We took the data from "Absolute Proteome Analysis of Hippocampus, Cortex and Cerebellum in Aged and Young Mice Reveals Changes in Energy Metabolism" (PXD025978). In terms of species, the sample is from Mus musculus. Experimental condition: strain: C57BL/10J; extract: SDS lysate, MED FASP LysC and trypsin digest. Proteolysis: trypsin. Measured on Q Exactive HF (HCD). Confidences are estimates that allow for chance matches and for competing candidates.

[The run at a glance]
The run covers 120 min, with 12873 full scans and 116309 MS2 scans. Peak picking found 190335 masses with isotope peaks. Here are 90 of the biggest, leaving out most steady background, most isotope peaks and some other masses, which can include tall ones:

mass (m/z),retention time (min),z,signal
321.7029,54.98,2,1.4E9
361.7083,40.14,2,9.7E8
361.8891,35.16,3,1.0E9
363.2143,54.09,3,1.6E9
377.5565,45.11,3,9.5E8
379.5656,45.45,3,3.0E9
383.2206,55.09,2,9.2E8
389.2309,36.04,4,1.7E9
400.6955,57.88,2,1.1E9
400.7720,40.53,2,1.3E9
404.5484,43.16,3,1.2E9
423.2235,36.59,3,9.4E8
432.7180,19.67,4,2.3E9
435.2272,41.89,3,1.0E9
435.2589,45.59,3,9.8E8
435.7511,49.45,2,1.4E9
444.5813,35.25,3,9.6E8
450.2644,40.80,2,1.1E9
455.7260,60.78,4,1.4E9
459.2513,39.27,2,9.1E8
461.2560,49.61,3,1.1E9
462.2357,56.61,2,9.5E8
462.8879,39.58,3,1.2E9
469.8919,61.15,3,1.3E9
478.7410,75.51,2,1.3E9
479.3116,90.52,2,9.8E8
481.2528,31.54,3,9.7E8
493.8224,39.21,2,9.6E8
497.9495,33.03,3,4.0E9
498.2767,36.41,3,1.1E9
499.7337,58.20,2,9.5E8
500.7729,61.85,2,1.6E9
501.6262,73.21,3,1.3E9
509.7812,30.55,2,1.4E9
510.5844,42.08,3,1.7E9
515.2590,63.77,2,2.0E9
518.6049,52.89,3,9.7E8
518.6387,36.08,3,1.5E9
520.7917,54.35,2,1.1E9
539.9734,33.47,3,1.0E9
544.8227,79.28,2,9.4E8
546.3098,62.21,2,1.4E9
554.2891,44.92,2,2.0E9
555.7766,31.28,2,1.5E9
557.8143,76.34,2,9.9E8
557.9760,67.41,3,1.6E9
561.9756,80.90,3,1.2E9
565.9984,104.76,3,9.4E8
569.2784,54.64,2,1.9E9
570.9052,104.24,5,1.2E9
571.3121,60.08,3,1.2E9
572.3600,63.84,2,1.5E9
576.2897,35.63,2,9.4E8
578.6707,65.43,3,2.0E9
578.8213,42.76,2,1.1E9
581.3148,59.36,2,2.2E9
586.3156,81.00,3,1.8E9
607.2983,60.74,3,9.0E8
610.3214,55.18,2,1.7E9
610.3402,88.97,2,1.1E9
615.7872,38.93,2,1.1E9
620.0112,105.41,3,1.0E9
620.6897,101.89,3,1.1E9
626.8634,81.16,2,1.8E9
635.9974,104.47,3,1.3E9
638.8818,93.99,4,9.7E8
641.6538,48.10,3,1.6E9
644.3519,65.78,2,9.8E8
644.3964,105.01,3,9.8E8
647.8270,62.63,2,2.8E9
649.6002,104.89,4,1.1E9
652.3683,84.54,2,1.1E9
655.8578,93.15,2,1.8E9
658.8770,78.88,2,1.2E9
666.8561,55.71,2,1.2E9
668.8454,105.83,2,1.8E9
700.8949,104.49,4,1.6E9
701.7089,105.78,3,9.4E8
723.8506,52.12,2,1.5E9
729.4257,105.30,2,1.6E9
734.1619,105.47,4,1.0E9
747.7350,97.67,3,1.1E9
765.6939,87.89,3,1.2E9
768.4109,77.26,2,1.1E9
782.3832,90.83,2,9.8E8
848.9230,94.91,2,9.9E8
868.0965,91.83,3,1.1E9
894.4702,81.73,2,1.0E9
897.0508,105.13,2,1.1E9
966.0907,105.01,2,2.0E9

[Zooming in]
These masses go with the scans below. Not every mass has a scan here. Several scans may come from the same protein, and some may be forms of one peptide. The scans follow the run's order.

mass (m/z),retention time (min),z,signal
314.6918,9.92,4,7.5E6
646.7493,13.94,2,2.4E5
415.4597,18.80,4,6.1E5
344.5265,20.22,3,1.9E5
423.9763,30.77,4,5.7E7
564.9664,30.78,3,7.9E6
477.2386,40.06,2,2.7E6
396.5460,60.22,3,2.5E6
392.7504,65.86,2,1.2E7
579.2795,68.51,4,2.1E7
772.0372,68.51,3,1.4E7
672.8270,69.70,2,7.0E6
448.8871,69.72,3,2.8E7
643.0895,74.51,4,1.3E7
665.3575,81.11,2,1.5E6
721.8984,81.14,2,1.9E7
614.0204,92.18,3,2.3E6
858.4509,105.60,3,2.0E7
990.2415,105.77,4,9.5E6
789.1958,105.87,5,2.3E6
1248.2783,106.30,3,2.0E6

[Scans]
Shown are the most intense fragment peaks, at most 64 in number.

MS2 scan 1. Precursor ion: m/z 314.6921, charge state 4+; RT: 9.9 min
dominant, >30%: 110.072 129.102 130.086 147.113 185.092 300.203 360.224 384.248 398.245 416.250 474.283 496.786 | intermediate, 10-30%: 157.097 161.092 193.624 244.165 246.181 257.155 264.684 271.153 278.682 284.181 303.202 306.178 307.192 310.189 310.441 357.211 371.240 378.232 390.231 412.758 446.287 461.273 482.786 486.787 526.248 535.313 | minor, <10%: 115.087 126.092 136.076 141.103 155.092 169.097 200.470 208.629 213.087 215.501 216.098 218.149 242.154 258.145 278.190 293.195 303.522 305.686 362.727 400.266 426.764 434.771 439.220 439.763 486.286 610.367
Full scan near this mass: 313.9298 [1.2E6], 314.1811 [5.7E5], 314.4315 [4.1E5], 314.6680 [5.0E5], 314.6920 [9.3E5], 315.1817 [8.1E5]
Peak labels: a2 at 115.087 | y1-H2O at 129.102 | y1-NH3 at 130.086 | y1 at 147.113 | TGG internal at 216.098 | b7+++ at 242.154 | y2 at 246.181 | y6-NH3++ at 258.145 | b5++ at 278.682 | y3 at 303.202 | b6-NH3++ at 305.686 | y7-H2O++ at 306.178 | p-H2O++++ at 310.189 | p-H2O++++ M+1 at 310.441 | y4 at 360.224 | b7++ at 362.727 | b8++ at 398.245 | b9-H2O++ at 439.763 | y5 at 461.273 | b11-H2O++ at 496.786 | b6-NH3 at 610.367
Possible peptides: {"AARK[+42.0470]SAPATGGVK": "80%", "anything else": "20%"}
From: Histone H3.2 (H3c2, P84228) (or a close relative), if the peptide is right

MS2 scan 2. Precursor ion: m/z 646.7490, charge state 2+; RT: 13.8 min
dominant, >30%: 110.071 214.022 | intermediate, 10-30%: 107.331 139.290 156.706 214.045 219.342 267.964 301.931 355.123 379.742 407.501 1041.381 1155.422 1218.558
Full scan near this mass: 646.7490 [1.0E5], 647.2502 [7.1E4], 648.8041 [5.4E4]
Peak labels: H immonium at 110.071 | y9 at 1041.381 | y10 at 1155.422
Possible peptides: {"HNMCGDTEEEK": "60%", "anything else": "40%"}
From: Glutathione S-transferase Mu 5 (Gstm5, P48774), if the peptide is right

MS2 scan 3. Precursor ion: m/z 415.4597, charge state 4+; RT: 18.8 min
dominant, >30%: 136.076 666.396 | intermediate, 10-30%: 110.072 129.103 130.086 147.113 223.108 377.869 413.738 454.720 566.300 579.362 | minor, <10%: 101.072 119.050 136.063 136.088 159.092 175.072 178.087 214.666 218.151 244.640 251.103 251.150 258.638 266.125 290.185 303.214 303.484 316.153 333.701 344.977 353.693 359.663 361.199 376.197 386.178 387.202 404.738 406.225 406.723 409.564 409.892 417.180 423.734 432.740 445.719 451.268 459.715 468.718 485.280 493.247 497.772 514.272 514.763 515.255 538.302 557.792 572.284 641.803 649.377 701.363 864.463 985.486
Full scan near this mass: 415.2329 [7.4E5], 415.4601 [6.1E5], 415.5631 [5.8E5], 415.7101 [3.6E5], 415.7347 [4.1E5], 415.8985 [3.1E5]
Peak labels: Q immonium at 101.072 | H immonium at 110.072 | y1-H2O at 129.103 | y1-NH3 at 130.086 | y1 at 147.113 | W immonium at 159.092 | b4++ at 258.638 | b2 at 266.125 | b5++ at 316.153 | b6++ at 359.663 | b3-H2O at 361.199 | y6-H2O++ at 404.738 | y6++ at 413.738 | b7++ at 417.180 | y8++ at 514.763 | y9++ at 572.284
Possible peptides: {"HQIHDSDVRHTWK": "99%"}
From: Plexin-A1 (Plxna1, P70206)

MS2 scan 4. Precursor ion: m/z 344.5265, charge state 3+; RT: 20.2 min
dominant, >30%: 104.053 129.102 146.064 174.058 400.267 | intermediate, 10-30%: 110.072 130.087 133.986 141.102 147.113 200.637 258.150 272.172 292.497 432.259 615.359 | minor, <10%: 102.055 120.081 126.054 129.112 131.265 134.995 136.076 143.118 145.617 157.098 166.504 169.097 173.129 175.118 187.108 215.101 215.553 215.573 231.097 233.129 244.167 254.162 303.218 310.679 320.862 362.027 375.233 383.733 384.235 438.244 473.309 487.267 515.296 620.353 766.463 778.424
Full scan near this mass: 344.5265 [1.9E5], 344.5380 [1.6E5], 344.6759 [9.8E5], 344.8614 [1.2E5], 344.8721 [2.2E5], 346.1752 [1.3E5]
Peak labels: a2 at 129.102 | R immonium at 129.112 | y1-NH3 at 130.087 | Y immonium at 136.076 | y1 at 147.113 | b2 at 157.098 | y3++ at 200.637 | y2 at 244.167 | RP internal at 254.162 | y7+++ at 292.497 | y3 at 400.267 | y7++ at 438.244 | y5 at 615.359 | y6 at 778.424
Possible peptides: {"GVPYSQRPK": "99%"}
From: Plexin-A1 (Plxna1, P70206)

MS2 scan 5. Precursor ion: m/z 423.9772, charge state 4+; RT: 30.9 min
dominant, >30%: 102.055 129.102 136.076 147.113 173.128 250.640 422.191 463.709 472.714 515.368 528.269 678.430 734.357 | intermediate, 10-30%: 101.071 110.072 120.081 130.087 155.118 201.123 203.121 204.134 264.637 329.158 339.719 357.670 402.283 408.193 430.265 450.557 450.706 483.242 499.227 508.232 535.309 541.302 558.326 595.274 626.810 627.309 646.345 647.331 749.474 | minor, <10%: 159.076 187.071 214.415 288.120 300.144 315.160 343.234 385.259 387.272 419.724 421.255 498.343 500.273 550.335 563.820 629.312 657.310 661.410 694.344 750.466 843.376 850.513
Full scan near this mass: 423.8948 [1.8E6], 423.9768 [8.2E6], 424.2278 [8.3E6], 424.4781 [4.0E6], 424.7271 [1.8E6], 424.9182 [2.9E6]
Peak labels: E immonium at 102.055 | H immonium at 110.072 | F immonium at 120.081 | y1-H2O at 129.102 | y1-NH3 at 130.087 | Y immonium at 136.076 | y1 at 147.113 | EG-CO internal at 159.076 | EG internal at 187.071 | b4++ at 264.637 | GET internal at 288.120 | b5++ at 329.158 | y5++ at 339.719 | b6++ at 357.670 | y3-NH3 at 385.259 | y3 at 402.283 | p-NH3++++ at 419.724 | b7++ at 422.191 | b8-H2O++ at 463.709 | b8++ at 472.714 | b12+++ at 483.242 | y4-NH3 at 498.343 | b9-H2O++ at 499.227 | a4 at 500.273 | b9++ at 508.232 | y4 at 515.368 | b4 at 528.269 | a5 at 629.312 | b5 at 657.310 | y5-NH3 at 661.410 | y5 at 678.430 | y6 at 749.474 | b7 at 843.376 | y7 at 850.513
Possible peptides: {"FRSHEGETAYIRVK": "99%"}
From: Serine/arginine-rich splicing factor 1 (Srsf1, Q6PDM2)

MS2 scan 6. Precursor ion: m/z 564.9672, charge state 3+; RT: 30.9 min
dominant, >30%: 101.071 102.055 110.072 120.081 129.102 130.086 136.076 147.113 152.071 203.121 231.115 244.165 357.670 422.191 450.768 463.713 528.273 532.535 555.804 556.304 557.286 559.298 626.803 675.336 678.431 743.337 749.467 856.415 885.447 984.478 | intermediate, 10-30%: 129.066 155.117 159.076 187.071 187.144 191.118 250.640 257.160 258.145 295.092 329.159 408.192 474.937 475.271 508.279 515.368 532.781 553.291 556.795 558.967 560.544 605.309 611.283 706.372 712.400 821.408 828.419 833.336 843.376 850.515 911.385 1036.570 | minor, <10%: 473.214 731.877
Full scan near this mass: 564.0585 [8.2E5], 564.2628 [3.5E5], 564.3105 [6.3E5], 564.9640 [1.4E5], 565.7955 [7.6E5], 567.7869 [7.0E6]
The same neutral mass as scan 5, at another charge and at about the same time. The peaks in common include scan 5's b6++, b7, b7++, y1, y4, y5, y6 and y7.
Peak labels: E immonium at 102.055 | H immonium at 110.072 | F immonium at 120.081 | y1-H2O at 129.102 | y1-NH3 at 130.086 | Y immonium at 136.076 | y1 at 147.113 | b5++ at 329.159 | b6++ at 357.670 | b7++ at 422.191 | b8-H2O++ at 463.713 | y4 at 515.368 | b4 at 528.273 | p-H2O+++ at 558.967 | p-H2O+++ M+1 at 559.298 | y5 at 678.431 | y6 at 749.467 | b7 at 843.376 | y7 at 850.515 | y9 at 1036.570
Possible peptides: {"FRSHEGETAYIRVK": "99%"}
From: Serine/arginine-rich splicing factor 1 (Srsf1, Q6PDM2)

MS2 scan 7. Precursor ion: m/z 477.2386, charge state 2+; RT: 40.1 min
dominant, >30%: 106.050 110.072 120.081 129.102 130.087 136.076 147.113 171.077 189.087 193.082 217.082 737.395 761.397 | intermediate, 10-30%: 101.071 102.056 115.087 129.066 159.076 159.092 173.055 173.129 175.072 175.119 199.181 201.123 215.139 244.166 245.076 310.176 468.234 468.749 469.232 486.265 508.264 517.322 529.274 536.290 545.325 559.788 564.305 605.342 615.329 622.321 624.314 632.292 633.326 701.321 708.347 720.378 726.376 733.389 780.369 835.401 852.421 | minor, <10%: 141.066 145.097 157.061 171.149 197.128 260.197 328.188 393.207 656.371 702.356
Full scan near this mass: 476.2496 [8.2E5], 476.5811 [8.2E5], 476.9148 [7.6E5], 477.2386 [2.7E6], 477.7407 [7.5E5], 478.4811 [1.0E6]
Peak labels: Q immonium at 101.071 | y1 at 106.050 | F immonium at 120.081 | y2-H2O at 175.072 | a2 at 189.087 | y2 at 193.082 | b2 at 217.082 | p-H2O++ at 468.234 | b4 at 486.265 | a5 at 605.342 | b5-H2O at 615.329 | y5 at 624.314 | b5 at 633.326 | y6-NH3 at 720.378 | y6 at 737.395 | b6 at 761.397 | y7-NH3 at 835.401 | y7 at 852.421
Possible peptides: {"TDLRFQSS": "99%"}
From: Histone H3.2 (H3c2, P84228) (or a close relative)

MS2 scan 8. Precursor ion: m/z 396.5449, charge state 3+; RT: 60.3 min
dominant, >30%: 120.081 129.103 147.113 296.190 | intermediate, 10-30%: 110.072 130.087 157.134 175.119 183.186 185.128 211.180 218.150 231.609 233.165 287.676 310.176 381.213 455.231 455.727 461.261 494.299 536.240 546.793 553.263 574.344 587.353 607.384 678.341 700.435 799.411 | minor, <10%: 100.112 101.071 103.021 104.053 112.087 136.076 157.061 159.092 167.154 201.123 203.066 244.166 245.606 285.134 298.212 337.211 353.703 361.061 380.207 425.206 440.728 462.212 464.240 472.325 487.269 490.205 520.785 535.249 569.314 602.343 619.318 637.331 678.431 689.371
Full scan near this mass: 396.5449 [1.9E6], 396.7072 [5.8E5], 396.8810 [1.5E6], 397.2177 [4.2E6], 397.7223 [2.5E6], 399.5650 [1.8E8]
Peak labels: Q immonium at 101.071 | R-NH3 immonium at 112.087 | F immonium at 120.081 | y1-H2O at 129.103 | y1-NH3 at 130.087 | y1 at 147.113 | a2 at 233.165 | y7-H2O++ at 455.231 | y7-NH3++ at 455.727 | y7++ at 464.240 | y8++ at 520.785 | y6 at 799.411
Possible peptides: {"FLQSDRFFK": "98%"}
From: Glutathione S-transferase Mu 5 (Gstm5, P48774)

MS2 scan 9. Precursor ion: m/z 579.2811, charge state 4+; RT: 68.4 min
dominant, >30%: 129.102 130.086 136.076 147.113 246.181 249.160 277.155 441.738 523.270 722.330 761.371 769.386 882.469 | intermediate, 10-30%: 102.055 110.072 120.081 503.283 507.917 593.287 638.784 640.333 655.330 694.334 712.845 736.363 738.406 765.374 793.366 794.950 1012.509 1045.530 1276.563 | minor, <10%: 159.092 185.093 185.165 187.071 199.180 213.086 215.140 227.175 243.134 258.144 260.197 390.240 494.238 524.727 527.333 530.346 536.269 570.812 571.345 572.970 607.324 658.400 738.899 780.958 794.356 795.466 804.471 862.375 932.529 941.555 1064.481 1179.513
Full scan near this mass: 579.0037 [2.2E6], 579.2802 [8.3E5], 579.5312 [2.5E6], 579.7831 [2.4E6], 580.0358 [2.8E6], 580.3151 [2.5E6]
Peak labels: E immonium at 102.055 | y1-H2O at 129.102 | y1-NH3 at 130.086 | Y immonium at 136.076 | y1 at 147.113 | W immonium at 159.092 | y2 at 246.181 | y12+++ at 507.917 | b4 at 536.269 | b5 at 593.287 | y10++ at 655.330 | a6 at 694.334 | y11++ at 712.845 | b6 at 722.330 | y12++ at 761.371 | a7 at 765.374 | b7 at 793.366
Possible peptides: {"RYICGEAPDYDRSQWLDVK": "90%"}
From: Glutathione S-transferase Mu 5 (Gstm5, P48774)

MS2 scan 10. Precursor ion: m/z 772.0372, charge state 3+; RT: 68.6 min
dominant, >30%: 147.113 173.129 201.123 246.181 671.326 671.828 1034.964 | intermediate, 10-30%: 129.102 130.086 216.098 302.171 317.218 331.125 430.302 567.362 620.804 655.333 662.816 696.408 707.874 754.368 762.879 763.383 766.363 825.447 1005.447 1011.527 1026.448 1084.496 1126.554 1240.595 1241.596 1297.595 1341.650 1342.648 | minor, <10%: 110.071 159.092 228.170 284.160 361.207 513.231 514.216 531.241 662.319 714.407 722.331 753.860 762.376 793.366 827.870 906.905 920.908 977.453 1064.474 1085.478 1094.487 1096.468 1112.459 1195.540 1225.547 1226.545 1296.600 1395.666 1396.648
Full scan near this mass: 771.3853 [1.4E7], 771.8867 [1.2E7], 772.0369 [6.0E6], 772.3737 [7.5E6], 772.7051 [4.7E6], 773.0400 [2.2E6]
The same neutral mass as scan 9, in a different charge state and at about the same time. Recurring here: scan 9's b6, b7, y1, y2 and y10++.
Peak labels: y1-H2O at 129.102 | y1-NH3 at 130.086 | y1 at 147.113 | W immonium at 159.092 | y2-H2O at 228.170 | y2 at 246.181 | y3 at 361.207 | y10++ at 655.333 | b6 at 722.331 | p-NH3+++ at 766.363 | b7 at 793.366 | b14++ at 827.870 | b15++ at 920.908 | b16++ at 977.453 | b9 at 1005.447 | b17-NH3++ at 1026.448 | b17++ at 1034.964 | b18++ at 1084.496
Possible peptides: {"RYICGEAPDYDRSQWLDVK": "90%"}
From: Glutathione S-transferase Mu 5 (Gstm5, P48774)
Probably co-isolated: SLTNDWEEHLAVK/2 at m/z 771.39, with b2 at 201.123 | b3 at 302.171 | y3 at 317.218 | y4 at 430.302 | b5 at 531.241 | y5 at 567.362 | y6 at 696.408 | y7 at 825.447 | y8 at 1011.527 | b9 at 1112.459 | y9 at 1126.554 | b10 at 1225.547 | y10 at 1240.595 | y11 at 1341.650

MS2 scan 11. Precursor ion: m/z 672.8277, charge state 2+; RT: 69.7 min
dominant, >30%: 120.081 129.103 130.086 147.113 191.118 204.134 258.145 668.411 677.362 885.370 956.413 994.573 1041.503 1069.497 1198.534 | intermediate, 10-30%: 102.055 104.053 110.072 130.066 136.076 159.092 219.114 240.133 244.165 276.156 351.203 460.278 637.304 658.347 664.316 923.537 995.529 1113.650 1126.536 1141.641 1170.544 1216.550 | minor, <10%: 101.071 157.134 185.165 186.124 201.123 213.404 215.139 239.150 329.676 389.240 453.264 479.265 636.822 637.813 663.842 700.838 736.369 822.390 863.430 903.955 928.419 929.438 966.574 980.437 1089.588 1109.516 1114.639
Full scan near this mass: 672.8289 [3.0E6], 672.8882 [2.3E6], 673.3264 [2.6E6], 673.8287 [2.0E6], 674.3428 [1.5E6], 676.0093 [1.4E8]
Peak labels: E immonium at 102.055 | M immonium at 104.053 | F immonium at 120.081 | y1-H2O at 129.103 | y1-NH3 at 130.086 | y1 at 147.113 | a2 at 191.118 | b2 at 219.114 | y2-H2O at 258.145 | y2 at 276.156 | y3 at 389.240 | y4 at 460.278 | y10++ at 637.304 | p-NH3++ at 664.316 | b7 at 885.370 | a8 at 928.419 | b8 at 956.413 | a9 at 1041.503 | b9 at 1069.497 | y9-NH3 at 1109.516 | y9 at 1126.536 | a10 at 1170.544 | b10 at 1198.534
Possible peptides: {"AFMCRFEALEK": "99%"}
From: Glutathione S-transferase Mu 5 (Gstm5, P48774)
Probably co-isolated: VRLLADPTGAFGK/2 at m/z 672.89, with y2 at 204.134 | y3 at 351.203 | y5 at 479.265 | b6 at 668.411 | y7 at 677.362 | y9 at 863.430 | b9 at 923.537 | b10 at 994.573 | y11 at 1089.588 | b11 at 1141.641

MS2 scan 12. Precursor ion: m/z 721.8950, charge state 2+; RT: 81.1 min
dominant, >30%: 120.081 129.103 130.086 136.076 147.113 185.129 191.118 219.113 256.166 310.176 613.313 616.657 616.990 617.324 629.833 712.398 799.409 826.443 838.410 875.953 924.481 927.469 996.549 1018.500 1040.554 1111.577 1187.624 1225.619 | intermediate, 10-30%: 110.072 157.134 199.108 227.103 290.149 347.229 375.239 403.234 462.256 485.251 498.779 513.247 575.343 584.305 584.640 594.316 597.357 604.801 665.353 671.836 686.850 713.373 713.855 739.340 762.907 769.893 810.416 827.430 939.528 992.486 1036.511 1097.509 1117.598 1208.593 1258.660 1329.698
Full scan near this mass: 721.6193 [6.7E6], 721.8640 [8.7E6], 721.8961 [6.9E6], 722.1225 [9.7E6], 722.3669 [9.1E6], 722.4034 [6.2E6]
Peak labels: F immonium at 120.081 | y1-H2O at 129.103 | y1-NH3 at 130.086 | y1 at 147.113 | a2 at 157.134 | b2 at 185.129 | b3 at 256.166 | AAF internal at 290.149 | a4 at 375.239 | b4 at 403.234 | y9++ at 594.316 | y4 at 597.357 | y10++ at 629.833 | y11++ at 665.353 | y6 at 799.409 | y7 at 927.469 | y8 at 1040.554 | y9 at 1187.624 | y10 at 1258.660 | y11 at 1329.698
Possible peptides: {"IAAFLQSDRFFK": "99%"}
From: Glutathione S-transferase Mu 5 (Gstm5, P48774)

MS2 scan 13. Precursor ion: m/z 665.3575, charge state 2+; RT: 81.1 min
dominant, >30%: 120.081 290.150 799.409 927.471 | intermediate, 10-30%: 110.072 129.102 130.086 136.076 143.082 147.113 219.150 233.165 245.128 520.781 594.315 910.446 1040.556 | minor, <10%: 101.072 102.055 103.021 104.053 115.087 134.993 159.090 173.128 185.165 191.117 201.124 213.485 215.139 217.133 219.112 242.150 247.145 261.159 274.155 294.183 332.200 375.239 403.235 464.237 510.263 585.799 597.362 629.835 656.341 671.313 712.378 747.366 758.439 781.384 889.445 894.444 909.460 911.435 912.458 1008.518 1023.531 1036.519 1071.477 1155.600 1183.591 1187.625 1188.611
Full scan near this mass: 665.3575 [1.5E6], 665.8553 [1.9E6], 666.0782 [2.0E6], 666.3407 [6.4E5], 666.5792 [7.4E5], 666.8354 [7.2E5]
Against scan 12, this peptide measures about 113.08 Da lighter. The peaks in common include scan 12's y1, y6, y7, y8, y9, y9++ and y10++.
Peak labels: Q immonium at 101.072 | a2 at 115.087 | F immonium at 120.081 | y1-H2O at 129.102 | y1-NH3 at 130.086 | b2 at 143.082 | y1 at 147.113 | AF-CO internal at 191.117 | AF internal at 219.112 | FL-CO internal at 233.165 | LQ internal at 242.150 | FL internal at 261.159 | b3 at 290.150 | y2 at 294.183 | AFL internal at 332.200 | a4 at 375.239 | b4 at 403.235 | y7++ at 464.237 | y8++ at 520.781 | y9-NH3++ at 585.799 | y9++ at 594.315 | y10++ at 629.835 | p-H2O++ at 656.341 | y5 at 712.378 | y6 at 799.409 | b8 at 889.445 | y7-H2O at 909.460 | y7-NH3 at 910.446 | y7 at 927.471 | y8-NH3 at 1023.531 | b9 at 1036.519 | y8 at 1040.556 | a10 at 1155.600 | b10 at 1183.591 | y9 at 1187.625
Possible peptides: {"AAFLQSDRFFK": "90%"}
From: Glutathione S-transferase Mu 5 (Gstm5, P48774)

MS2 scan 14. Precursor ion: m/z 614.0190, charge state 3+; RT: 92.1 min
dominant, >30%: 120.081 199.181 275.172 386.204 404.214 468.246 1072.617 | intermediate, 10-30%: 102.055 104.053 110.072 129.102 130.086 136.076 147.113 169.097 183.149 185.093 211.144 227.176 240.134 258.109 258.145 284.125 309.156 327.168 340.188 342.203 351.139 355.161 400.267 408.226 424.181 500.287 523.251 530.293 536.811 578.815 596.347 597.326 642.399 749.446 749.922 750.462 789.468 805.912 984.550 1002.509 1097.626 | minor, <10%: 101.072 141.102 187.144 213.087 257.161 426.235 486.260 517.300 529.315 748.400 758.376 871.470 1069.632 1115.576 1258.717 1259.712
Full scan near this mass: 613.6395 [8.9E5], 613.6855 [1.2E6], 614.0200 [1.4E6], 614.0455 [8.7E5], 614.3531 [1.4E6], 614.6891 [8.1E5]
Peak labels: E immonium at 102.055 | F immonium at 120.081 | y1-H2O at 129.102 | y1-NH3 at 130.086 | y1 at 147.113 | a2 at 199.181 | b2 at 227.176 | PAA internal at 240.134 | ASV internal at 258.145 | DPA internal at 284.125 | PAAS internal at 327.168 | IEP internal at 340.188 | b3 at 342.203 | DPAA internal at 355.161 | y3 at 400.267 | PAASV internal at 426.235 | y4 at 529.315 | y9++ at 536.811 | y5 at 642.399 | y6 at 789.468 | y9 at 1072.617 | y11 at 1258.717 | y11 M+1 at 1259.712
Possible peptides: {"ILDPAASVPSVFIEPRK with an M+1 precursor": "99%"}
From: UPF0606 protein KIAA1549 (Kiaa1549, Q68FD9)

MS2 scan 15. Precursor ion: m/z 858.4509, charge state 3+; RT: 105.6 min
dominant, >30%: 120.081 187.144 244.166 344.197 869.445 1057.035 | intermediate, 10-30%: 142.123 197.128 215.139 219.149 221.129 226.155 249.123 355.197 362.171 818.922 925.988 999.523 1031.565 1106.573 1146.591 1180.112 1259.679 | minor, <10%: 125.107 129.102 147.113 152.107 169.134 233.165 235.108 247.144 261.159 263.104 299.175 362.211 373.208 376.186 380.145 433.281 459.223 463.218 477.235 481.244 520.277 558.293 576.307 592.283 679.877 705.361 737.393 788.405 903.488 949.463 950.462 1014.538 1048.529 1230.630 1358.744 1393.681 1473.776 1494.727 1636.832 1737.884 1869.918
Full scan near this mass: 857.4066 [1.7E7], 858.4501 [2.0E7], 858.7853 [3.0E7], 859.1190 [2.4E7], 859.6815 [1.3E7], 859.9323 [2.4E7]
Peak labels: F immonium at 120.081 | y1-H2O at 129.102 | y1 at 147.113 | a2 at 187.144 | b2-H2O at 197.128 | b2 at 215.139 | FV-CO internal at 219.149 | TF-CO internal at 221.129 | y2-H2O at 226.155 | FL-CO internal at 233.165 | DF-CO internal at 235.108 | y2 at 244.166 | FV internal at 247.144 | TF internal at 249.123 | FL internal at 261.159 | DF internal at 263.104 | b3-H2O at 344.197 | y3-H2O at 355.197 | FVD internal at 362.171 | b3 at 362.211 | y3 at 373.208 | DFL internal at 376.186 | TYD internal at 380.145 | TFVD internal at 463.218 | DFLT internal at 477.235 | y4 at 520.277 | b5-H2O at 558.293 | b5 at 576.307 | y11++ at 679.877 | b6-H2O at 705.361 | y12++ at 737.393 | y13++ at 818.922 | y14++ at 869.445 | y15++ at 925.988 | y16++ at 999.523 | y8-NH3 at 1014.538 | y8 at 1031.565 | y17-NH3++ at 1048.529 | y17++ at 1057.035 | y18++ at 1106.573 | y9 at 1146.591 | y19++ at 1180.112 | y20++ at 1230.630 | y10 at 1259.679 | y11 at 1358.744 | y12 at 1473.776 | y13 at 1636.832 | y14 at 1737.884
Possible peptides: {"LTFVDFLTYDVLDQNRIFEPK": "99%"}
From: Glutathione S-transferase Mu 5 (Gstm5, P48774)

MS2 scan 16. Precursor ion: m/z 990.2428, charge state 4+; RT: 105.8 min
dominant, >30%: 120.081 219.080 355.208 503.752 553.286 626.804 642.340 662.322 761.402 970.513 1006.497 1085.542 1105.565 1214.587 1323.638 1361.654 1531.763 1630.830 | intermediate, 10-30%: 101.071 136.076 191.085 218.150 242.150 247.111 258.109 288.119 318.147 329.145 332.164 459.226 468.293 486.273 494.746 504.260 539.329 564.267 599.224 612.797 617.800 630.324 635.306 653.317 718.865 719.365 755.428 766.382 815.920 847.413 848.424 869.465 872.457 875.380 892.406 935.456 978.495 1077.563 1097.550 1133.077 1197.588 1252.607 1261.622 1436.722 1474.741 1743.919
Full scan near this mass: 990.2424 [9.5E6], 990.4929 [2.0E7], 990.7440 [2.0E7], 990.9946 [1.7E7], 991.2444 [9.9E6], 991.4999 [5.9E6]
Peak labels: Q immonium at 101.071 | F immonium at 120.081 | Y immonium at 136.076 | M[+15.9949]A-CO internal at 191.085 | y2 at 218.150 | M[+15.9949]A internal at 219.080 | LQ internal at 242.150 | VM[+15.9949] internal at 247.111 | QE internal at 258.109 | EAS internal at 288.119 | AVM[+15.9949] internal at 318.147 | QEA internal at 329.145 | M[+15.9949]AL internal at 332.164 | y3 at 355.208 | b8-H2O++ at 459.226 | y4 at 468.293 | b4 at 486.273 | b9-H2O++ at 494.746 | b9++ at 503.752 | y5 at 539.329 | b10++ at 553.286 | b11-H2O++ at 617.800 | b11++ at 626.804 | y6 at 642.340 | b12-H2O++ at 653.317 | b12++ at 662.322 | b13++ at 718.865 | b13++ M+1 at 719.365 | y7 at 755.428 | b6 at 761.402 | y14++ at 766.382 | y15++ at 815.920 | b15++ at 847.413 | b7 at 848.424 | y8 at 869.465 | y16++ at 872.457 | b8 at 935.456 | y9 at 970.513 | b9 at 1006.497 | a10 at 1077.563 | y10 at 1085.542 | y20++ at 1097.550 | b10 at 1105.565 | y21++ at 1133.077 | y22++ at 1197.588 | y11 at 1214.587 | b11 at 1252.607 | y23++ at 1261.622 | b12 at 1323.638 | y12 at 1361.654 | b13 at 1436.722 | y13 at 1474.741 | y14 at 1531.763 | y15 at 1630.830 | y16 at 1743.919
Possible peptides: {"TDLRFQSSAVM[+15.9949]ALQEASEAYLVGLFEDTNLCAIHAK": "99%"}
From: Histone H3.2 (H3c2, P84228)

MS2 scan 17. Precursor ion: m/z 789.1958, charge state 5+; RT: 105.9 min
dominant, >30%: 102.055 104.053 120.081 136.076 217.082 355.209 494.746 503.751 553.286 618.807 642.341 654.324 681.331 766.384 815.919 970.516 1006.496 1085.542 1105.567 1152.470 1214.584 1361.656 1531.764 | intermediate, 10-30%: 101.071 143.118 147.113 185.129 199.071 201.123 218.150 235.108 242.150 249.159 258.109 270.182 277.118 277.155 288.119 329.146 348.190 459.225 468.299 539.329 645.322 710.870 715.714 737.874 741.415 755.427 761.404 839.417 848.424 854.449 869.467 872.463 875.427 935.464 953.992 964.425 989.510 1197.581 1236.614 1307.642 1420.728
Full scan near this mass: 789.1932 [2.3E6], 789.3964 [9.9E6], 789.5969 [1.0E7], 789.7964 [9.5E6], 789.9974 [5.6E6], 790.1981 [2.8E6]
Against scan 16, the neutral mass is about 16.00 Da lighter. Recurring here: scan 16's y10, y11, y12, y14, y14++, y15++, y16++ and y22++. Shifted by that mass, divided by the ion's charge: that scan's b11 to 1236.614, b11++ to 618.807, b12 to 1307.642, b12++ to 654.324, b13 to 1420.728.
Peak labels: Q immonium at 101.071 | E immonium at 102.055 | M immonium at 104.053 | F immonium at 120.081 | Y immonium at 136.076 | y1 at 147.113 | AL internal at 185.129 | b2-H2O at 199.071 | y2-NH3 at 201.123 | b2 at 217.082 | y2 at 218.150 | AY internal at 235.108 | LQ internal at 242.150 | YL-CO internal at 249.159 | QE internal at 258.109 | LVG internal at 270.182 | FE internal at 277.118 | YL internal at 277.155 | EAS internal at 288.119 | QEA internal at 329.146 | AYL internal at 348.190 | y3 at 355.209 | b8-H2O++ at 459.225 | b9-H2O++ at 494.746 | b9++ at 503.751 | y5 at 539.329 | b10++ at 553.286 | b11++ at 618.807 | y6 at 642.341 | b12-H2O++ at 645.322 | b12++ at 654.324 | y12++ at 681.331 | b13++ at 710.870 | y13++ at 737.874 | y7 at 755.427 | y14++ at 766.384 | y15++ at 815.919 | b15++ at 839.417 | b7 at 848.424 | y8 at 869.467 | y16++ at 872.463 | b8 at 935.464 | y17++ at 953.992 | y9 at 970.516 | y18++ at 989.510 | b9 at 1006.496 | y10 at 1085.542 | b10 at 1105.567 | y22++ at 1197.581 | y11 at 1214.584 | b11 at 1236.614 | b12 at 1307.642 | y12 at 1361.656 | b13 at 1420.728 | y14 at 1531.764
Possible peptides: {"TDLRFQSSAVMALQEASEAYLVGLFEDTNLCAIHAK": "99%"}
From: Histone H3.2 (H3c2, P84228)

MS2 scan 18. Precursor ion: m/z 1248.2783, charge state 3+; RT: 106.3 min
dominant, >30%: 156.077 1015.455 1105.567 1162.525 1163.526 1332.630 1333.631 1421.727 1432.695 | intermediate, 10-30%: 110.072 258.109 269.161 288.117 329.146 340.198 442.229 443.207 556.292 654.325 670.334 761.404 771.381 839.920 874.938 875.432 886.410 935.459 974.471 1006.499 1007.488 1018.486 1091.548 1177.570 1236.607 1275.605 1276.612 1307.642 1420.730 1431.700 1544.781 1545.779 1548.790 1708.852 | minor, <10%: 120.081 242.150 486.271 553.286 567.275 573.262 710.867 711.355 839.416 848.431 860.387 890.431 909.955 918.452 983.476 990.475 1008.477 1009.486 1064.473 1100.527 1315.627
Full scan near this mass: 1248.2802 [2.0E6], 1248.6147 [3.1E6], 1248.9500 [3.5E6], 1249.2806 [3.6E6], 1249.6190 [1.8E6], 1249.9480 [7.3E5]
Relative to scan 17, the neutral mass is about 199.13 Da lighter. The peaks in common include scan 17's b10, b10++, b11, b12, b12++, b13, b13++ and b15++. Shifted by that mass: that scan's y3 to 156.077 (y1 here), y5 to 340.198 (y3 here), y6 to 443.207 (y4 here), y7 to 556.292 (y5 here), y8 to 670.334 (y6 here).
Peak labels: H immonium at 110.072 | F immonium at 120.081 | y1 at 156.077 | LQ internal at 242.150 | QE internal at 258.109 | y2 at 269.161 | EAS internal at 288.117 | QEA internal at 329.146 | y3 at 340.198 | ALQE internal at 442.229 | y4 at 443.207 | b4 at 486.271 | b10++ at 553.286 | y5 at 556.292 | b12++ at 654.325 | y6 at 670.334 | b13++ at 710.867 | b6 at 761.404 | y7 at 771.381 | b15++ at 839.416 | b15++ M+1 at 839.920 | b7 at 848.431 | b16++ at 874.938 | y8 at 886.410 | b17++ at 918.452 | b8 at 935.459 | b18-NH3++ at 974.471 | b9 at 1006.499 | b19-H2O++ at 1009.486 | y9 at 1015.455 | b19++ at 1018.486 | b10 at 1105.567 | y10 at 1162.525 | y10 M+1 at 1163.526 | b11 at 1236.607 | y11 at 1275.605 | y11 M+1 at 1276.612 | b12 at 1307.642 | y12 at 1332.630 | y12 M+1 at 1333.631 | b13 at 1420.730 | b13 M+1 at 1421.727 | y13 at 1431.700 | y13 M+1 at 1432.695 | y14 at 1544.781 | y14 M+1 at 1545.779 | b14 at 1548.790
Possible peptides: {"TDLRFQSSAVMALQEASEAYLVGLFEDTNLCAIH": "99%"}
From: Histone H3.2 (H3c2, P84228)

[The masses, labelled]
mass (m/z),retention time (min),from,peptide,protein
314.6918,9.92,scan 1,AARK[+42.0470]SAPATGGVK (uncertain),"H3c2 (or a close relative), if the peptide is right"
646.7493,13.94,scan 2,HNMCGDTEEEK (uncertain),"Gstm5, if the peptide is right"
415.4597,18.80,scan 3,HQIHDSDVRHTWK,Plxna1
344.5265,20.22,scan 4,GVPYSQRPK,Plxna1
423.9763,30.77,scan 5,FRSHEGETAYIRVK,Srsf1
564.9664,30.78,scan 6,FRSHEGETAYIRVK,Srsf1
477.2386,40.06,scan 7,TDLRFQSS,H3c2 (or a close relative)
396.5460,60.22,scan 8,FLQSDRFFK,Gstm5
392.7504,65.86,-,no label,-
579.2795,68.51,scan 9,RYICGEAPDYDRSQWLDVK,Gstm5
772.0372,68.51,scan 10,RYICGEAPDYDRSQWLDVK,Gstm5
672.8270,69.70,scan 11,AFMCRFEALEK,Gstm5
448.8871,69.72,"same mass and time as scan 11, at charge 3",AFMCRFEALEK,Gstm5
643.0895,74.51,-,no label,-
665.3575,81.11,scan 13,AAFLQSDRFFK,Gstm5
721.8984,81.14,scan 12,IAAFLQSDRFFK,Gstm5
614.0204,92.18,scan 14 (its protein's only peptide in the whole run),ILDPAASVPSVFIEPRK with an M+1 precursor,Kiaa1549 (rests on one peptide)
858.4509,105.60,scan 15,LTFVDFLTYDVLDQNRIFEPK,Gstm5
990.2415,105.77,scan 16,TDLRFQSSAVM[+15.9949]ALQEASEAYLVGLFEDTNLCAIHAK,H3c2
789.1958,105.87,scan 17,TDLRFQSSAVMALQEASEAYLVGLFEDTNLCAIHAK,H3c2
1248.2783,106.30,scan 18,TDLRFQSSAVMALQEASEAYLVGLFEDTNLCAIH,H3c2

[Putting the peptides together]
- Scans 3 and 4: 2 peptides of Plexin-A1 (Plxna1, P70206). These scans cover residues 1540-1548 and 1727-1739 of its 1894 residues.
- Scans 7, 16, 17 and 18: 3 peptides of Histone H3.2 (H3c2, P84228). These scans cover residues 81-116 of its 136 residues. 1 of the peptides could also come from a close relative. Scan 1 may belong here too.
- Scans 8, 9, 10, 11, 12, 13 and 15: 6 peptides of Glutathione S-transferase Mu 5 (Gstm5, P48774). These scans cover residues 35-53, 156-176 and 186-208 of its 224 residues. Scan 2 may belong here too.